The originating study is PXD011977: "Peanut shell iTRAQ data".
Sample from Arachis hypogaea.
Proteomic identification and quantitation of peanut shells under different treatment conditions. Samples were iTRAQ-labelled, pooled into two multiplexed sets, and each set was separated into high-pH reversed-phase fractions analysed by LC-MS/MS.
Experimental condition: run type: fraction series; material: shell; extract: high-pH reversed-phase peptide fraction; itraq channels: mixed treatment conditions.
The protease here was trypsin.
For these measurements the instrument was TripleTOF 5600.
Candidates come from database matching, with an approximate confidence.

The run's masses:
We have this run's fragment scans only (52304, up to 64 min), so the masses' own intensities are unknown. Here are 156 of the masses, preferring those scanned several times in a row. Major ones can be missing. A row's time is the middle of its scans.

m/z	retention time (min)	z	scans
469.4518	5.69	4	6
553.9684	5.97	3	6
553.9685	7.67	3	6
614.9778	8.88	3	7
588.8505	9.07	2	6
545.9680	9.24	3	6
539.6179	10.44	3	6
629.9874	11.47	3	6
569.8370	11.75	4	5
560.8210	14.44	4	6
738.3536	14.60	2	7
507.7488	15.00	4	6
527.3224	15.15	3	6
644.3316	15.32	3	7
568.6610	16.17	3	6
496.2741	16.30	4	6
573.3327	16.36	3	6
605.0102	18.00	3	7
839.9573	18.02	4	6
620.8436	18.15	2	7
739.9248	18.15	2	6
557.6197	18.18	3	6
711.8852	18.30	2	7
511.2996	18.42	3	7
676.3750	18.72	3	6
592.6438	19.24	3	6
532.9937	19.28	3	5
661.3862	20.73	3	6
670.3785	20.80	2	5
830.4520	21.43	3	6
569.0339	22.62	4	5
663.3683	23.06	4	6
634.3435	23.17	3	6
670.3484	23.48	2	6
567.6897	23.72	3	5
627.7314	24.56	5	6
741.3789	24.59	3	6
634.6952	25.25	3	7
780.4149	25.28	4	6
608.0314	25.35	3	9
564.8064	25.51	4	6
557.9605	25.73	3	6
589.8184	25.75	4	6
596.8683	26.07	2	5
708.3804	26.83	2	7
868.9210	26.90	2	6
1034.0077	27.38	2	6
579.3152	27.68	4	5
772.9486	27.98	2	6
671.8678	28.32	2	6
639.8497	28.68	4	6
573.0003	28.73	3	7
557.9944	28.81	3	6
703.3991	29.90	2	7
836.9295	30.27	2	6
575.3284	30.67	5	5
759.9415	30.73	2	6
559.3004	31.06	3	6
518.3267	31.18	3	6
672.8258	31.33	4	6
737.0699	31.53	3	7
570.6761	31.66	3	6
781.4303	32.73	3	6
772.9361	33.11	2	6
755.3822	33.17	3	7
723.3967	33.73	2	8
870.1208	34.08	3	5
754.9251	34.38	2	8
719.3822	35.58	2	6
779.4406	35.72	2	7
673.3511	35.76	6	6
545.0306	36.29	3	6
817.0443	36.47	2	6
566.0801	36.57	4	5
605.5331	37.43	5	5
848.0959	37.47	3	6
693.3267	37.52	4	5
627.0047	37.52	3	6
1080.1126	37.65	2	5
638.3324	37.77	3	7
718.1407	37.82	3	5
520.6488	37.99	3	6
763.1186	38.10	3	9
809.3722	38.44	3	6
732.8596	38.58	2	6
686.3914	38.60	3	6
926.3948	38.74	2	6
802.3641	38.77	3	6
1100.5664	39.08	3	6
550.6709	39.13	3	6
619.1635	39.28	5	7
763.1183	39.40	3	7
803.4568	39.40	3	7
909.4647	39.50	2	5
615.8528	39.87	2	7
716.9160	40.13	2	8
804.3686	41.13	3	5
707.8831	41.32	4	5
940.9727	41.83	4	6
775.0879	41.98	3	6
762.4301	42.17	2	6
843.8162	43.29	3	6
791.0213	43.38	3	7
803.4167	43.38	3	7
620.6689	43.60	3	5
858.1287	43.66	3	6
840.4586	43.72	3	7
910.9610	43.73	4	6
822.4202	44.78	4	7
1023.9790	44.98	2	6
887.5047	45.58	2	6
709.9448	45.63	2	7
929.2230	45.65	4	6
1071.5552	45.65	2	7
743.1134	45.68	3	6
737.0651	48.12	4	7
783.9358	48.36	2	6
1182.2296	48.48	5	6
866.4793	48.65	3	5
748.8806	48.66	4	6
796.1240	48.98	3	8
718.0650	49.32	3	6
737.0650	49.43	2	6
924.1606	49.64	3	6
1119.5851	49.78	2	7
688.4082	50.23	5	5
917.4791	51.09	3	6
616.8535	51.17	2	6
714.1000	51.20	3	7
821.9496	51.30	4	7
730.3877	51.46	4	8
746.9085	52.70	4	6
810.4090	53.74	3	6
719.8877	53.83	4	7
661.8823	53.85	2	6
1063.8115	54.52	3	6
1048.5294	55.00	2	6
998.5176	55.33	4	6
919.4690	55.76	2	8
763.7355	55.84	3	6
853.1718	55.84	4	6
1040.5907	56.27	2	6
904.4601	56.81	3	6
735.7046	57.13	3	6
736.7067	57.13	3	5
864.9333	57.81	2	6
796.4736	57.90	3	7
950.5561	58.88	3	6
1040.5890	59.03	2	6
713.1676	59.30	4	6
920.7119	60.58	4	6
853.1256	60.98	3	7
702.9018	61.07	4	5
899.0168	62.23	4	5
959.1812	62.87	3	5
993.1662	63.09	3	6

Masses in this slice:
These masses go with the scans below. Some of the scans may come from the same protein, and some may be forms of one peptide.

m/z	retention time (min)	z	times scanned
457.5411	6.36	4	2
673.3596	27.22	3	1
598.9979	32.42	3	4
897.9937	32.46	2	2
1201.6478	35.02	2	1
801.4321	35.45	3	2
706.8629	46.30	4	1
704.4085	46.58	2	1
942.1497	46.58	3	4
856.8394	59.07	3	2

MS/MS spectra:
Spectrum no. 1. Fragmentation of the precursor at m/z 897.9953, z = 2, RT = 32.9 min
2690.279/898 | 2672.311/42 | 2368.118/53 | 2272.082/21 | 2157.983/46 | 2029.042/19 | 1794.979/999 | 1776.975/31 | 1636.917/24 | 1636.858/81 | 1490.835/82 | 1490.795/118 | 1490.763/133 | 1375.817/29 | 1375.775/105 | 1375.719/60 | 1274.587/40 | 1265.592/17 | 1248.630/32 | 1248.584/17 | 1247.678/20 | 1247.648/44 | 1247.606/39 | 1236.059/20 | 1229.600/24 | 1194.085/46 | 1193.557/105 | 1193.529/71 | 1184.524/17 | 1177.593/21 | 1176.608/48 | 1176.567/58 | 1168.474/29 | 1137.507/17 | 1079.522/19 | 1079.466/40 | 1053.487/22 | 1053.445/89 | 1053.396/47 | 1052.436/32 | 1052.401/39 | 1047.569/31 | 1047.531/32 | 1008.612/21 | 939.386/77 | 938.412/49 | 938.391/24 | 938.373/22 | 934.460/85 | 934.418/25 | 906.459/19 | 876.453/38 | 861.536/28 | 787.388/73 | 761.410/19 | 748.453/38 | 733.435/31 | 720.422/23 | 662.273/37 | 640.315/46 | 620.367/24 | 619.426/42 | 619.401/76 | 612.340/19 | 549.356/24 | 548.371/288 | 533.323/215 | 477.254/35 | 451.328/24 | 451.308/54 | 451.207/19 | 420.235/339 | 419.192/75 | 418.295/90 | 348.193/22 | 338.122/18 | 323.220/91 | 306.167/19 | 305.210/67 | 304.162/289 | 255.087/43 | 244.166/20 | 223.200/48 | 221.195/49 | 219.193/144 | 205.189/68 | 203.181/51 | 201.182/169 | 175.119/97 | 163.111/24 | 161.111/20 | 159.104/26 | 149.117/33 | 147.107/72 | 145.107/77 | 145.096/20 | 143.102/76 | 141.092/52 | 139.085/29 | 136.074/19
Peak labels: 136.074 = immonium Y; 305.210 = cleaved tag; 420.235 = b1+; 477.254 = b2+; 548.371 = y2+; 612.340 = a3+; 619.401 = y3+; 640.315 = b3+; 748.453 = y4+; 787.388 = b4+; 861.536 = y5+; 906.459 = a5+; 934.460 = b5+; 1008.612 = y6+; 1047.531 = b6+; 1176.608 = b7+; 1229.600 = b8-H2O+; 1247.606 = b8+; 1375.775 = y9+; 1794.979 = precursor+
Rank 1: [iTRAQ8plex]-N[Deamidated]GYFFLEAPK[iTRAQ8plex]
Assignment confidence: secure, 99%
Next best: none

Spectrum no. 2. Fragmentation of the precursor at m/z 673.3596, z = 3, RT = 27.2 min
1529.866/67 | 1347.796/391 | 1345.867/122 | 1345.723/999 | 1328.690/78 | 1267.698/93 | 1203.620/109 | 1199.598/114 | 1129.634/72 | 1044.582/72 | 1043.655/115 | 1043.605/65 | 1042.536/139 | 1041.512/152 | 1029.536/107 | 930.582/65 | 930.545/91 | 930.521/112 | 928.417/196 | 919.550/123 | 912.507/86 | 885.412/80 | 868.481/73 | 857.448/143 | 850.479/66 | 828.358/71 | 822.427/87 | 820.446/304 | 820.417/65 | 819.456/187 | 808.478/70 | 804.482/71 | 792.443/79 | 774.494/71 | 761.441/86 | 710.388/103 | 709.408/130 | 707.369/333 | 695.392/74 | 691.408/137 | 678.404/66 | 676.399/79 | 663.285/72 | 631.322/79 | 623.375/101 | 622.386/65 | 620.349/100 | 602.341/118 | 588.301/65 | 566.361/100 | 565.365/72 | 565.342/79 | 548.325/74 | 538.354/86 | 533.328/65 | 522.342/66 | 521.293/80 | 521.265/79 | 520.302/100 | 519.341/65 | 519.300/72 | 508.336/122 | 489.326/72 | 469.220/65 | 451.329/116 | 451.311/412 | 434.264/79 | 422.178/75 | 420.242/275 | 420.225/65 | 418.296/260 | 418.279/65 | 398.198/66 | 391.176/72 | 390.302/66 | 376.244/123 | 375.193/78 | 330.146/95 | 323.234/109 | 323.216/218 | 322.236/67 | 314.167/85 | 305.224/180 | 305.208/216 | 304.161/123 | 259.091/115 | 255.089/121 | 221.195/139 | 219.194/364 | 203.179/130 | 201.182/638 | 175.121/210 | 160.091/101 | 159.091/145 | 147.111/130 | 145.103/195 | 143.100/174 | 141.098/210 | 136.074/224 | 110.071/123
Peak labels: 159.091 = immonium W; 420.225 = y5-NH3++; 420.242 = b1+; 451.311 = y1+; 521.293 = b2+; 548.325 = y2-NH3+; 565.365 = y2+; 622.386 = y3+; 691.408 = y4-H2O+; 707.369 = b3+; 709.408 = y4+; 820.446 = b4+
Rank 1: [iTRAQ8plex]-N[Deamidated]TWIVADGFSGNK[iTRAQ8plex]
Assignment confidence: secure, 99%
Next best: none

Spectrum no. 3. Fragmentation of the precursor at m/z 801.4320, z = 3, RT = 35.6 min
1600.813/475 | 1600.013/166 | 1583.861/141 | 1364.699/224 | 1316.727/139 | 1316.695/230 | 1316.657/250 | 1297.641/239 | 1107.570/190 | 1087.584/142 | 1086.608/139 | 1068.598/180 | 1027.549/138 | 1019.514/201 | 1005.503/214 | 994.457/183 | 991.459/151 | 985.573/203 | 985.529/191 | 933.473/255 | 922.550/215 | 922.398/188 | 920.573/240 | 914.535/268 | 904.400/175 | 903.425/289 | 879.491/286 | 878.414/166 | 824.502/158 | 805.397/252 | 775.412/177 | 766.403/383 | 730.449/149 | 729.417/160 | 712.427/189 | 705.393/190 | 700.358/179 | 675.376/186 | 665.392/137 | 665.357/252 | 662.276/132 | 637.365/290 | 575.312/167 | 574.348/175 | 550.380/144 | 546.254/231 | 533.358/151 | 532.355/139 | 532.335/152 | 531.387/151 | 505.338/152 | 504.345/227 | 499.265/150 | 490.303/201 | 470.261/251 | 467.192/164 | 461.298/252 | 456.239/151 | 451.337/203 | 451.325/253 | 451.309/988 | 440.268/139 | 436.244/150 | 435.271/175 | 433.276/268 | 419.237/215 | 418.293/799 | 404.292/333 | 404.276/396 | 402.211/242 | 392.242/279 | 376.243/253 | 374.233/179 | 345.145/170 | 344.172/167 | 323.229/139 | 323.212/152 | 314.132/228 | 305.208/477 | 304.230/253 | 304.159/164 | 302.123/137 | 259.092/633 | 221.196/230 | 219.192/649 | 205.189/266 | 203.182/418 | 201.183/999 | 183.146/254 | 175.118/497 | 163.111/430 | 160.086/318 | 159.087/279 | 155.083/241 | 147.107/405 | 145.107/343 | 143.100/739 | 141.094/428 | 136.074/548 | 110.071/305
Peak labels: 175.118 = y1+; 344.172 = y6-NH3++; 402.211 = y3-NH3+; 404.276 = b1+; 419.237 = y3+; 461.298 = b2+; 700.358 = y13-H2O++; 775.412 = y7+; 914.535 = b7+; 985.573 = b8+; 1005.503 = y9+; 1068.598 = b9-H2O+; 1086.608 = b9+; 1316.695 = y12+; 1583.861 = y15-H2O+
Rank 1: [iTRAQ8plex]-VGPEGGLATPLTTEAEGVPFR
Assignment confidence: probable, 90%
Next best: none

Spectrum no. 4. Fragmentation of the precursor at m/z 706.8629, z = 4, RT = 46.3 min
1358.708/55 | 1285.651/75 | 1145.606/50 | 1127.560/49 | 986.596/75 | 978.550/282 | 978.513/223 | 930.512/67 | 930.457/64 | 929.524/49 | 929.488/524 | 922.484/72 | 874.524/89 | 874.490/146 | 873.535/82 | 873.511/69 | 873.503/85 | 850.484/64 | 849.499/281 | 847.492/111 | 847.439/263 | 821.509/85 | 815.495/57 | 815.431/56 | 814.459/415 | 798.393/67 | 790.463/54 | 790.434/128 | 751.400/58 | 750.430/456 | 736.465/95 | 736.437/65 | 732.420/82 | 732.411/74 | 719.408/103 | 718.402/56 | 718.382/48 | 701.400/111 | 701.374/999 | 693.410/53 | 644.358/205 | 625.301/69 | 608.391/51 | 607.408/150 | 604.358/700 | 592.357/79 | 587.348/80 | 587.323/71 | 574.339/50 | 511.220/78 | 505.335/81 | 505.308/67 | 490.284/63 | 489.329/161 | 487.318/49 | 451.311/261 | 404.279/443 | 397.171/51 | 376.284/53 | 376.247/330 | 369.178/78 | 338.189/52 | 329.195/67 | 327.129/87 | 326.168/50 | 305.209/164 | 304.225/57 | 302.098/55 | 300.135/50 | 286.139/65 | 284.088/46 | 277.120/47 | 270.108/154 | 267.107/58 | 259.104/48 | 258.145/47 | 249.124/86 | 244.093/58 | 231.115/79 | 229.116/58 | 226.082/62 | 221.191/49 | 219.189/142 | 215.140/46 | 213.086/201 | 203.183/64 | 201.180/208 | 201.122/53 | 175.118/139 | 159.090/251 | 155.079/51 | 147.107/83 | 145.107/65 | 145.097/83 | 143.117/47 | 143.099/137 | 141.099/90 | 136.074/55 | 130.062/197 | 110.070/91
Peak labels: 175.118 = y1+; 258.145 = int. TGV; 284.088 = int. EDG-H2O; 286.139 = int. GVE; 302.098 = int. EDG; 376.284 = a1+; 404.279 = b1+; 487.318 = b2-H2O+; 490.284 = y4+; 505.335 = b2+; 574.339 = b3-H2O+; 587.323 = y5+; 592.357 = b3+; 644.358 = y6+; 693.410 = b4+; 701.374 = y7+; 732.420 = b5-H2O+; 750.430 = b5+; 814.459 = y8+; 821.509 = a6+; 849.499 = b6+; 929.488 = y9+; 978.550 = b7+; 1285.651 = y12+
Rank 1: [iTRAQ8plex]-VTSTGVEFEDGIENIDIGGPAMIR
Assignment confidence: secure, 99%
Next best: none
Further peaks fit a co-eluting peptide: [iTRAQ8plex]-ALDWGPSGGPDLIVDDGGDATLLIHEGVK[iTRAQ8plex]/5 at m/z 705.98, with 604.358 = b3+; 607.408 = y3+; 873.511 = y5+; 986.596 = y6+

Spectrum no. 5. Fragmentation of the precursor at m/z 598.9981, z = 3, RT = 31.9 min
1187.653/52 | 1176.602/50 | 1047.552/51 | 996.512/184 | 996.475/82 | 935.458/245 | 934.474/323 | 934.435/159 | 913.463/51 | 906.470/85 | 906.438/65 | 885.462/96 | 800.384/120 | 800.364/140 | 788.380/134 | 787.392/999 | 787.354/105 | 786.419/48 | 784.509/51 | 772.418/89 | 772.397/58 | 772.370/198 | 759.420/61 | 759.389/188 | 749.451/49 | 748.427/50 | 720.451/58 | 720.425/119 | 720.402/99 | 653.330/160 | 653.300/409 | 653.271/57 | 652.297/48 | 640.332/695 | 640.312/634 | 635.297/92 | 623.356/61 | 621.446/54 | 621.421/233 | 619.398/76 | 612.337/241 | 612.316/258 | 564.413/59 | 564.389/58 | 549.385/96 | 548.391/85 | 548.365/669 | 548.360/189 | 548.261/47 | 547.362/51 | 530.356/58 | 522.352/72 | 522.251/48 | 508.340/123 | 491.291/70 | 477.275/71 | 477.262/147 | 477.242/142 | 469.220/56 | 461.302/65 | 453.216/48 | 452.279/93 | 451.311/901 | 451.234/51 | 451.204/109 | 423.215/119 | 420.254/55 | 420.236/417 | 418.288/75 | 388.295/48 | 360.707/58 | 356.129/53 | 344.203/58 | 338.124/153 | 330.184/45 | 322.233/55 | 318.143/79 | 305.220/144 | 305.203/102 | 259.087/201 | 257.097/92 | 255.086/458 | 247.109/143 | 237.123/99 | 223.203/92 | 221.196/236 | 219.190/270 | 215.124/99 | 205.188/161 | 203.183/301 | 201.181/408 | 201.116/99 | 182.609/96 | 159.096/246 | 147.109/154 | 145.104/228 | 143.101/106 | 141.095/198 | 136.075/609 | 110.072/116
Same neutral mass as scan 1, at another charge. Recurring here: scan 1's b1+, b2+, b4+, b5+, b6+, b7+, y2+ and y3+.
Peak labels: 136.075 = immonium Y; 420.236 = b1+; 451.311 = y1+; 477.262 = b2+; 548.365 = y2+; 612.337 = a3+; 619.398 = y3+; 640.332 = b3+; 787.392 = b4+; 906.470 = a5+; 934.474 = b5+; 1047.552 = b6+; 1176.602 = b7+
Rank 1: [iTRAQ8plex]-N[Deamidated]GYFFLEAPK[iTRAQ8plex]
Assignment confidence: secure, 99%
Next best: none

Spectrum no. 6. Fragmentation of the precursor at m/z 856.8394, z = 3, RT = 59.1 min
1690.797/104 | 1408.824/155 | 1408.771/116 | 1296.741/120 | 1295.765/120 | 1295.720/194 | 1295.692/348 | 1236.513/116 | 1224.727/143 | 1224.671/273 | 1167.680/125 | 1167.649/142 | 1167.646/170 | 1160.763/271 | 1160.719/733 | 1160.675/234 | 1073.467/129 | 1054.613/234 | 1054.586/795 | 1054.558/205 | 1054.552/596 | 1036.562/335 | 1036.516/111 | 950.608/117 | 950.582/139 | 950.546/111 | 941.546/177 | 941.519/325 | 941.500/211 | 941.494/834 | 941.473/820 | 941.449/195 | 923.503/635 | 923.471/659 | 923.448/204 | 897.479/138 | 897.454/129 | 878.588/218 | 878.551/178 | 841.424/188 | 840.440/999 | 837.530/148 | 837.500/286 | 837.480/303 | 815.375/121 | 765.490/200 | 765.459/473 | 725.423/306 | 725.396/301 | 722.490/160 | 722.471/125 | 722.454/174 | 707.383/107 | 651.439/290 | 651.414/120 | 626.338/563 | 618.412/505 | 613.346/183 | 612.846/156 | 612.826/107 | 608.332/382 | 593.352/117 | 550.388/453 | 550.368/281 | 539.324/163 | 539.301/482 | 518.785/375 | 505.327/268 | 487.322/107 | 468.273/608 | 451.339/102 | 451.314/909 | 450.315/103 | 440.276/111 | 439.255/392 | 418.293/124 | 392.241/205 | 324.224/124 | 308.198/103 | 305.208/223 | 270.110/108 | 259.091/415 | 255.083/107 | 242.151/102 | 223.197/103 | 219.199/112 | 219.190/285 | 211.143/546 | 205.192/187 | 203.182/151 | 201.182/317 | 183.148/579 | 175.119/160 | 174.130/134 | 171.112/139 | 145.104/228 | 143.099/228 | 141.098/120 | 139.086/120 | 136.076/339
Peak labels: 136.076 = immonium Y; 242.151 = int. LGA; 439.255 = int. PLLD; 440.276 = a1+; 451.314 = y1+; 468.273 = b1+; 550.388 = y2+; 608.332 = b3-H2O+; 626.338 = b3+; 651.439 = y3+; 722.471 = y4+; 725.423 = b4+; 837.500 = y5+; 840.440 = b5+; 923.471 = b6-H2O+; 941.494 = b6+; 950.582 = y6+; 1036.562 = b7-H2O+; 1054.586 = b7+; 1160.719 = y8+; 1167.649 = b8+; 1224.671 = b9+; 1295.720 = b10+; 1408.824 = b11+
Rank 1: [iTRAQ8plex]-YASVDTLLGALPLLDATVK[iTRAQ8plex]
Assignment confidence: secure, 99%
Next best: none

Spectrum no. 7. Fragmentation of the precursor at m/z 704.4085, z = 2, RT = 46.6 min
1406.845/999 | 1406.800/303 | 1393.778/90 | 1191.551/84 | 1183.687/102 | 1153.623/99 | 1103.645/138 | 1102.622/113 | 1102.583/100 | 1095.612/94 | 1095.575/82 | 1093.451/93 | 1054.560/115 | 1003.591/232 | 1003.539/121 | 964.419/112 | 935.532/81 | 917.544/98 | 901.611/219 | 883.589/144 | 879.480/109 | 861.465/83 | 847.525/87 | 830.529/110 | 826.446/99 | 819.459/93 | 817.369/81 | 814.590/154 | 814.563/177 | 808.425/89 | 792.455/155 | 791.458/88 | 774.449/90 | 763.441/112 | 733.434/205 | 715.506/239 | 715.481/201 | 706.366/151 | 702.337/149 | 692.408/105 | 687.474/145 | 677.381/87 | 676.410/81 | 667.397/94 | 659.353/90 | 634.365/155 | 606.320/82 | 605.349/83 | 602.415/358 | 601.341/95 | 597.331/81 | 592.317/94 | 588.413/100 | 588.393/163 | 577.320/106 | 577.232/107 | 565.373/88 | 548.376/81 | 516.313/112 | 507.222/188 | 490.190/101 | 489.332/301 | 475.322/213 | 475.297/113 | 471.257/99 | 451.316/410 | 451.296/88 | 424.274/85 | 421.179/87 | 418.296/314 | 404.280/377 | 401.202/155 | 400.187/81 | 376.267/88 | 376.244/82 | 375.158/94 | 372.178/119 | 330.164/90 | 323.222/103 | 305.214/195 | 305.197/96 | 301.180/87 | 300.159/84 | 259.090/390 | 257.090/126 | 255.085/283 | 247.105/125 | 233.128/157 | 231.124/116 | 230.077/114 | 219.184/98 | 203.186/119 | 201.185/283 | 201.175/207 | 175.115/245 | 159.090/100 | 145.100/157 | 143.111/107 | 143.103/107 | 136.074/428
Peak labels: 136.074 = immonium Y; 230.077 = y2-NH3+; 247.105 = y2+; 305.214 = cleaved tag; 418.296 = b1+; 489.332 = b2+; 490.190 = y4-NH3+; 507.222 = y4+; 577.232 = y5-NH3+; 602.415 = b3+; 715.506 = b4+; 814.563 = b5+; 883.589 = b6-H2O+; 901.611 = b6+
Rank 1: [iTRAQ8plex]-IALLVSPYNN
Assignment confidence: probable, 90%
Next best: none

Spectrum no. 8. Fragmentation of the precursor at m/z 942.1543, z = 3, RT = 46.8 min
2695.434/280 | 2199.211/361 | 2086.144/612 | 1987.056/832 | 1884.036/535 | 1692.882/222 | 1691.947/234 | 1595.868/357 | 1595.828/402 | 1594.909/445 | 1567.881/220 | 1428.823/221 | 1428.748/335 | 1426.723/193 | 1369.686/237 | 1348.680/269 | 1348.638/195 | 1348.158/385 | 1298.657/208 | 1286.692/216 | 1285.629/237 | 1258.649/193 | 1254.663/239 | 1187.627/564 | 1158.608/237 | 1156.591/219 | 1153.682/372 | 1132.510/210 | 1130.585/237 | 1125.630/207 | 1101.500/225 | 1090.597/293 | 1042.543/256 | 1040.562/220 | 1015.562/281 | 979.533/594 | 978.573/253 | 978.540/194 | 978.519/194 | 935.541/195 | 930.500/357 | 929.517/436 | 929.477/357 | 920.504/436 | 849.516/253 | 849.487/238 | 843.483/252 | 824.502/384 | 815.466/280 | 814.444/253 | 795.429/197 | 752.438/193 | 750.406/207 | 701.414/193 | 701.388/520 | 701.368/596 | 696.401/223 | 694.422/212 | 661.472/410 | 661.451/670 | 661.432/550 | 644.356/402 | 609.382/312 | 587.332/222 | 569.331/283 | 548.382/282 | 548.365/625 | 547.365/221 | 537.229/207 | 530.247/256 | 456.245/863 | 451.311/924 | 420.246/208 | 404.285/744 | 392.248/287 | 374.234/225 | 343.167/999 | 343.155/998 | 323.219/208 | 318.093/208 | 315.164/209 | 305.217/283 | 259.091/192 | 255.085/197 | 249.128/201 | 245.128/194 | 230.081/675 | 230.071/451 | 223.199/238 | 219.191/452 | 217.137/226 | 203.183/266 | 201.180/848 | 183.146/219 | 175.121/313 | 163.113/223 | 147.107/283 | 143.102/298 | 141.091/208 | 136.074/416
Same neutral mass as scan 4, in a different charge state and at about the same time. The peaks in common include that scan's b6+, b7+, y1+, y5+, y6+, y7+, y8+ and y9+.
Peak labels: 175.121 = y1+; 404.285 = b1+; 456.245 = y9-H2O++; 587.332 = y5+; 644.356 = y6+; 701.368 = y7+; 814.444 = y8+; 849.487 = b6+; 929.477 = y9+; 978.540 = b7+; 1125.630 = b8+; 1254.663 = b9+; 1369.686 = b10+; 1426.723 = b11+
Rank 1: [iTRAQ8plex]-VTSTGVEFEDGIENIDIGGPAMIR
Assignment confidence: probable, 90%
Next best: none

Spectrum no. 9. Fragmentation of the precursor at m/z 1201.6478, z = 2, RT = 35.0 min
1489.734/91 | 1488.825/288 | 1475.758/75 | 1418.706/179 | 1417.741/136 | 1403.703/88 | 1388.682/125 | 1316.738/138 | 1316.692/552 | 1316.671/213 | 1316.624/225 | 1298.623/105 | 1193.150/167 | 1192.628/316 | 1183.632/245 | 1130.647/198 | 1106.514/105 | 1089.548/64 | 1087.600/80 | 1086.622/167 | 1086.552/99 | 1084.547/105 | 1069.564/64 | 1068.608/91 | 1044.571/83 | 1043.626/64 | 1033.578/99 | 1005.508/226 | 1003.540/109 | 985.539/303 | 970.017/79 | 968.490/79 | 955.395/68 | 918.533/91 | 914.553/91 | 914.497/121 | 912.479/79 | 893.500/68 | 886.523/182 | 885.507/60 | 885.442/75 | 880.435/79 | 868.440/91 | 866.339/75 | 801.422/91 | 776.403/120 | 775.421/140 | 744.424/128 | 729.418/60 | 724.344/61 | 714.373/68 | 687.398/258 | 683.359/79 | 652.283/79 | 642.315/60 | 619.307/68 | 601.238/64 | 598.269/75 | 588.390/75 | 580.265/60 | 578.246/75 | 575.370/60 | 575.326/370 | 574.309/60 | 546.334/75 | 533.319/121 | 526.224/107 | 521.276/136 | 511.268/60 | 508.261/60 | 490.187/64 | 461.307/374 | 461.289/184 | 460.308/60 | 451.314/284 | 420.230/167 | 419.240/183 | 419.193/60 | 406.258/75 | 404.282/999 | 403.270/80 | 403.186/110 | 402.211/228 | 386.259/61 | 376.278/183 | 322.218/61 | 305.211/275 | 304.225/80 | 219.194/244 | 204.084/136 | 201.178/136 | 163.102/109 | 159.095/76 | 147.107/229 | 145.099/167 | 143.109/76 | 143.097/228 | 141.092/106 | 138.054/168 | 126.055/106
The same neutral mass as scan 3, in a different charge state. The peaks in common include scan 3's b1+, b2+, b9+, y3+, y7+, y9+ and y12+.
Peak labels: 402.211 = y3-NH3+; 403.186 = int. TTEA; 404.282 = b1+; 419.240 = y3+; 461.307 = b2+; 575.326 = y5+; 687.398 = b4+; 744.424 = b5+; 775.421 = y7+; 801.422 = y15++; 1005.508 = y9+; 1068.608 = b9-H2O+; 1086.622 = b9+; 1089.548 = y10-NH3+; 1192.628 = precursor-H2O++; 1193.150 = precursor-NH3++; 1316.692 = y12+; 1417.741 = y13+
Rank 1: [iTRAQ8plex]-VGPEGGLATPLTTEAEGVPFR
Assignment confidence: secure, 99%
Next best: none

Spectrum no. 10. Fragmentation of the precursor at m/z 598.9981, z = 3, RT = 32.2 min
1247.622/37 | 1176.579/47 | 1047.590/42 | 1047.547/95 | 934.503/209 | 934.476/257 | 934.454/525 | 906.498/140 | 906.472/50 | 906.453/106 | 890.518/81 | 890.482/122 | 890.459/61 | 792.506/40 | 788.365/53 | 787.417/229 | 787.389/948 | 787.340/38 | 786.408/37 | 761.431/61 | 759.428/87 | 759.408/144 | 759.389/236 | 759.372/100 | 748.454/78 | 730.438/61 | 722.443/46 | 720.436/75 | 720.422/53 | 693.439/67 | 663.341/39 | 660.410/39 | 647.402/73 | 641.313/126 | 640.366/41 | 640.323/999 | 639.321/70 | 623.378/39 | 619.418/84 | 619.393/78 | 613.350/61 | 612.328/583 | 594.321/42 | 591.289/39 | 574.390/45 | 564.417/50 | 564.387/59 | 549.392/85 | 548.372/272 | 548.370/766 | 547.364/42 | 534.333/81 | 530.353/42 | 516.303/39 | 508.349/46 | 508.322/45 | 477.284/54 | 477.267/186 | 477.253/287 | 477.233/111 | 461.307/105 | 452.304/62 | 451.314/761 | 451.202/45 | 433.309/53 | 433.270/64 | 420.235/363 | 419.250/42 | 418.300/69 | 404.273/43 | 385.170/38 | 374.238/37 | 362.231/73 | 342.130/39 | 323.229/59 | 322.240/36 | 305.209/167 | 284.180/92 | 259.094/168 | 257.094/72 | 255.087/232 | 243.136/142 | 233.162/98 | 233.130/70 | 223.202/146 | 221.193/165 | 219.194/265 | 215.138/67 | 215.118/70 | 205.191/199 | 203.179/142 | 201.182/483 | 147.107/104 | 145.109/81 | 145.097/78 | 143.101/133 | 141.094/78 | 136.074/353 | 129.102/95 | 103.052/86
The same precursor as scan 5 and at about the same time. The peaks in common include that scan's b2+, b3+, b4+, b5+, b6+, b7+, y1+ and y2+.
Peak labels: 136.074 = immonium Y; 420.235 = b1+; 433.309 = y1-H2O+; 451.314 = y1+; 477.267 = b2+; 548.372 = y2+; 612.328 = a3+; 619.418 = y3+; 640.323 = b3+; 730.438 = y4-H2O+; 748.454 = y4+; 787.389 = b4+; 934.454 = b5+; 1047.547 = b6+; 1176.579 = b7+; 1247.622 = b8+
Rank 1: [iTRAQ8plex]-N[Deamidated]GYFFLEAPK[iTRAQ8plex]
Assignment confidence: secure, 99%
Next best: none

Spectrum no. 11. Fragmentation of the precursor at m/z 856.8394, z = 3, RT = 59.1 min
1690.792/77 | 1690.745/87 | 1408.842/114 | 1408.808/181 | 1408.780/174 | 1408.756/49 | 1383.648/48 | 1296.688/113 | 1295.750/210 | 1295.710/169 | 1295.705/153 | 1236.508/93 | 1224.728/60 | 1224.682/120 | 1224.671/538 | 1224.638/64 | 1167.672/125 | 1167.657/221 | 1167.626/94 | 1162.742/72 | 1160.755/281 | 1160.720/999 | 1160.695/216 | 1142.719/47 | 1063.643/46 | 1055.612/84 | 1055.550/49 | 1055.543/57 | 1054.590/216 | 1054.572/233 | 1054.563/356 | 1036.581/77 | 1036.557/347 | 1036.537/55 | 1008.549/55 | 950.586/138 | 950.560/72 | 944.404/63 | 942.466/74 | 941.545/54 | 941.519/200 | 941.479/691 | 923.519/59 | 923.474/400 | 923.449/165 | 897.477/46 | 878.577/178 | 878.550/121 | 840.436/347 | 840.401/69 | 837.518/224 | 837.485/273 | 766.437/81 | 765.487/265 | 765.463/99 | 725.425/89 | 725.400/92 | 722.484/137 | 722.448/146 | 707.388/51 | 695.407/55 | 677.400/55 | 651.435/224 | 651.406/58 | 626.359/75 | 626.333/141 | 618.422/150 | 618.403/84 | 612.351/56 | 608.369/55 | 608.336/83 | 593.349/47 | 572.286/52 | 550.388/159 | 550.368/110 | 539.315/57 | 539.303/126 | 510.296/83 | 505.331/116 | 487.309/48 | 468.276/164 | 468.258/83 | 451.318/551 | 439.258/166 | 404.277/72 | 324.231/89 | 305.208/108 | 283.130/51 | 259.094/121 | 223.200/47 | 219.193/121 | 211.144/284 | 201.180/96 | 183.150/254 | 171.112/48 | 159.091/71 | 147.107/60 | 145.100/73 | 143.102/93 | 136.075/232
Same precursor as scan 6 and at about the same time. Shared peaks include that scan's b11+, y1+, y2+, y3+, y4+, y5+, y6+ and y8+.
Peak labels: 136.075 = immonium Y; 171.112 = int. LG; 183.150 = int. LP-CO; 211.144 = int. LP; 324.231 = int. LPL; 439.258 = int. PLLD; 451.318 = y1+; 468.276 = b1+; 510.296 = int. PLLDA; 539.315 = b2+; 550.388 = y2+; 608.336 = b3-H2O+; 626.333 = b3+; 651.435 = y3+; 722.484 = y4+; 725.425 = b4+; 837.485 = y5+; 840.436 = b5+; 923.474 = b6-H2O+; 941.479 = b6+; 950.586 = y6+; 1036.557 = b7-H2O+; 1054.572 = b7+; 1142.719 = y8-H2O+; 1160.720 = y8+; 1167.657 = b8+; 1224.682 = b9+; 1295.710 = b10+; 1408.808 = b11+
Rank 1: [iTRAQ8plex]-YASVDTLLGALPLLDATVK[iTRAQ8plex]
Assignment confidence: secure, 99%
Next best: none

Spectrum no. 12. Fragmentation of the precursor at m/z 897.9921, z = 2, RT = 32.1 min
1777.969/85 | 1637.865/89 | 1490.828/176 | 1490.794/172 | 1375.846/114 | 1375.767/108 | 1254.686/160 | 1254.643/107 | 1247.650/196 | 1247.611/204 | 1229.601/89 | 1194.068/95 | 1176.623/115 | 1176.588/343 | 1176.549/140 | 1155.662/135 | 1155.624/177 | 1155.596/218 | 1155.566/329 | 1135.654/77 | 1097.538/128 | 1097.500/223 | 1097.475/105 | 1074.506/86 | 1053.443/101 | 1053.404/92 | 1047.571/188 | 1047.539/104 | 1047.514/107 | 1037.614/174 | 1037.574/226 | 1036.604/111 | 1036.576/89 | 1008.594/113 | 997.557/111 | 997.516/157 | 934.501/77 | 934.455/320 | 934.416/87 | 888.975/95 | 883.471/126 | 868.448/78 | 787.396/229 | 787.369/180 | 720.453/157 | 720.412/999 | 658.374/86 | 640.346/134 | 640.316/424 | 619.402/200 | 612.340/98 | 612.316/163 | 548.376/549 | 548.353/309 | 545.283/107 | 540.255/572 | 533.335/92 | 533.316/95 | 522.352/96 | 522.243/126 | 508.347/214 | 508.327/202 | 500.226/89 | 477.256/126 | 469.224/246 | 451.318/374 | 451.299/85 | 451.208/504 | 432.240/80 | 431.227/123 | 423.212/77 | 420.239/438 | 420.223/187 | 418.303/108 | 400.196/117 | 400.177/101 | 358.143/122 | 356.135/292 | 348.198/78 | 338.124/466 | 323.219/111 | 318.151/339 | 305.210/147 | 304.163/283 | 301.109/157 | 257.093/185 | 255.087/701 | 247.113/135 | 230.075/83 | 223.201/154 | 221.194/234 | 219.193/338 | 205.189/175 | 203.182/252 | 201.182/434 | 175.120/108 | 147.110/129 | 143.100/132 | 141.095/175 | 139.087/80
The same neutral mass as scan 5, at another charge and at about the same time. Recurring here: scan 5's b2+, b4+, b5+, b6+, b7+, y1+, y2+ and y3+.
Peak labels: 305.210 = cleaved tag; 420.239 = b1+; 451.318 = y1+; 477.256 = b2+; 548.376 = y2+; 612.340 = a3+; 619.402 = y3+; 640.316 = b3+; 787.396 = b4+; 888.975 = precursor-H2O++; 934.455 = b5+; 1008.594 = y6+; 1047.539 = b6+; 1155.662 = y7+; 1176.588 = b7+; 1229.601 = b8-H2O+; 1247.611 = b8+; 1375.767 = y9+
Rank 1: [iTRAQ8plex]-N[Deamidated]GYFFLEAPK[iTRAQ8plex]
Assignment confidence: secure, 99%
Next best: none

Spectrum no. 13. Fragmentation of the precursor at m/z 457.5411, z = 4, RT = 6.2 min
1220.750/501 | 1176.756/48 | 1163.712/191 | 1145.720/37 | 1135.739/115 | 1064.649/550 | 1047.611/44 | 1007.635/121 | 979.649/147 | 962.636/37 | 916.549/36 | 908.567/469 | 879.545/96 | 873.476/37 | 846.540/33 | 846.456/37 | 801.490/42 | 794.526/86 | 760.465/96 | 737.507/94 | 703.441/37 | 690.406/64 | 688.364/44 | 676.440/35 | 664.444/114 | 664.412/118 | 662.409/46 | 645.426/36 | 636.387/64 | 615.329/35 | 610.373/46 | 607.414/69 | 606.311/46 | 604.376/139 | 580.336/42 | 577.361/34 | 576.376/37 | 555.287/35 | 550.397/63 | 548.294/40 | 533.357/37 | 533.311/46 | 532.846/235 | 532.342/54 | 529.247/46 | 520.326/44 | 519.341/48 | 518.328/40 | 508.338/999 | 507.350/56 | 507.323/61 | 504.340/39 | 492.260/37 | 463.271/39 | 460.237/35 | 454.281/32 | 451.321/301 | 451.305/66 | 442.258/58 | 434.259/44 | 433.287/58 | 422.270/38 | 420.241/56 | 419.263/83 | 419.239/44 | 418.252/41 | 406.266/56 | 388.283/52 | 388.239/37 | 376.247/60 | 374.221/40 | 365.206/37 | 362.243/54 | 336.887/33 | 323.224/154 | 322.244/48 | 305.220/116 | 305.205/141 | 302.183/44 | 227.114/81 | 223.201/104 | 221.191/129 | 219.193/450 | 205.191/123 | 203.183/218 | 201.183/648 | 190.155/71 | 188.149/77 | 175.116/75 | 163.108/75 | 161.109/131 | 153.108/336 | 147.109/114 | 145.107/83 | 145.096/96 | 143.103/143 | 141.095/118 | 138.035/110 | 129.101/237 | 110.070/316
Peak labels: 451.321 = y1+; 508.338 = y2+; 532.846 = b5++; 607.414 = y3+; 737.507 = b1+; 794.526 = b2+; 908.567 = b3+; 979.649 = a4+; 1007.635 = b4+; 1064.649 = b5+; 1135.739 = a6+; 1145.720 = b6-H2O+; 1163.712 = b6+; 1220.750 = b7+
Rank 1: [iTRAQ8plex]-K[iTRAQ8plex]GNVGVGVGK[iTRAQ8plex]
Assignment confidence: secure, 99%
Next best: none

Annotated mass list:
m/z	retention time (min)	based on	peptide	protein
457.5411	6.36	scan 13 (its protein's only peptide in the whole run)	[iTRAQ8plex]-K[iTRAQ8plex]GNVGVGVGK[iTRAQ8plex]	Small ribosomal subunit protein uS5c (A0A444WYM2) (rests on one peptide)
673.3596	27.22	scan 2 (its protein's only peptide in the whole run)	[iTRAQ8plex]-N[Deamidated]TWIVADGFSGNK[iTRAQ8plex]	Rhodanese domain-containing protein (A0A445EJR8) (rests on one peptide)
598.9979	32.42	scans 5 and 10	[iTRAQ8plex]-N[Deamidated]GYFFLEAPK[iTRAQ8plex]	Pistil-specific extensin-like protein (A0A444ZWM9)
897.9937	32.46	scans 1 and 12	[iTRAQ8plex]-N[Deamidated]GYFFLEAPK[iTRAQ8plex]	Pistil-specific extensin-like protein (A0A444ZWM9)
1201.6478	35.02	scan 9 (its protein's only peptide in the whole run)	[iTRAQ8plex]-VGPEGGLATPLTTEAEGVPFR	Strictosidine synthase conserved region domain-containing protein (A0A445A659) (rests on one peptide)
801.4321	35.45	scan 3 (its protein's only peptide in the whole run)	[iTRAQ8plex]-VGPEGGLATPLTTEAEGVPFR	Strictosidine synthase conserved region domain-containing protein (A0A445A659) (rests on one peptide)
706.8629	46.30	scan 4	[iTRAQ8plex]-VTSTGVEFEDGIENIDIGGPAMIR	MGS-like domain-containing protein (A0A444XA98)
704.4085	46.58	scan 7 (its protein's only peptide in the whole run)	[iTRAQ8plex]-IALLVSPYNN	glycerophosphodiester phosphodiesterase (A0A445EJY1) (rests on one peptide)
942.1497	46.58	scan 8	[iTRAQ8plex]-VTSTGVEFEDGIENIDIGGPAMIR	MGS-like domain-containing protein (A0A444XA98)
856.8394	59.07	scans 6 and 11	[iTRAQ8plex]-YASVDTLLGALPLLDATVK[iTRAQ8plex]	Pistil-specific extensin-like protein (A0A444ZWM9)

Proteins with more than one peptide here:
- Scans 1, 5, 6, 10, 11 and 12: 2 peptides of Pistil-specific extensin-like protein (Ahy_B03g063206, A0A444ZWM9). These scans cover residues 160-178 and 197-206 of its 271 residues.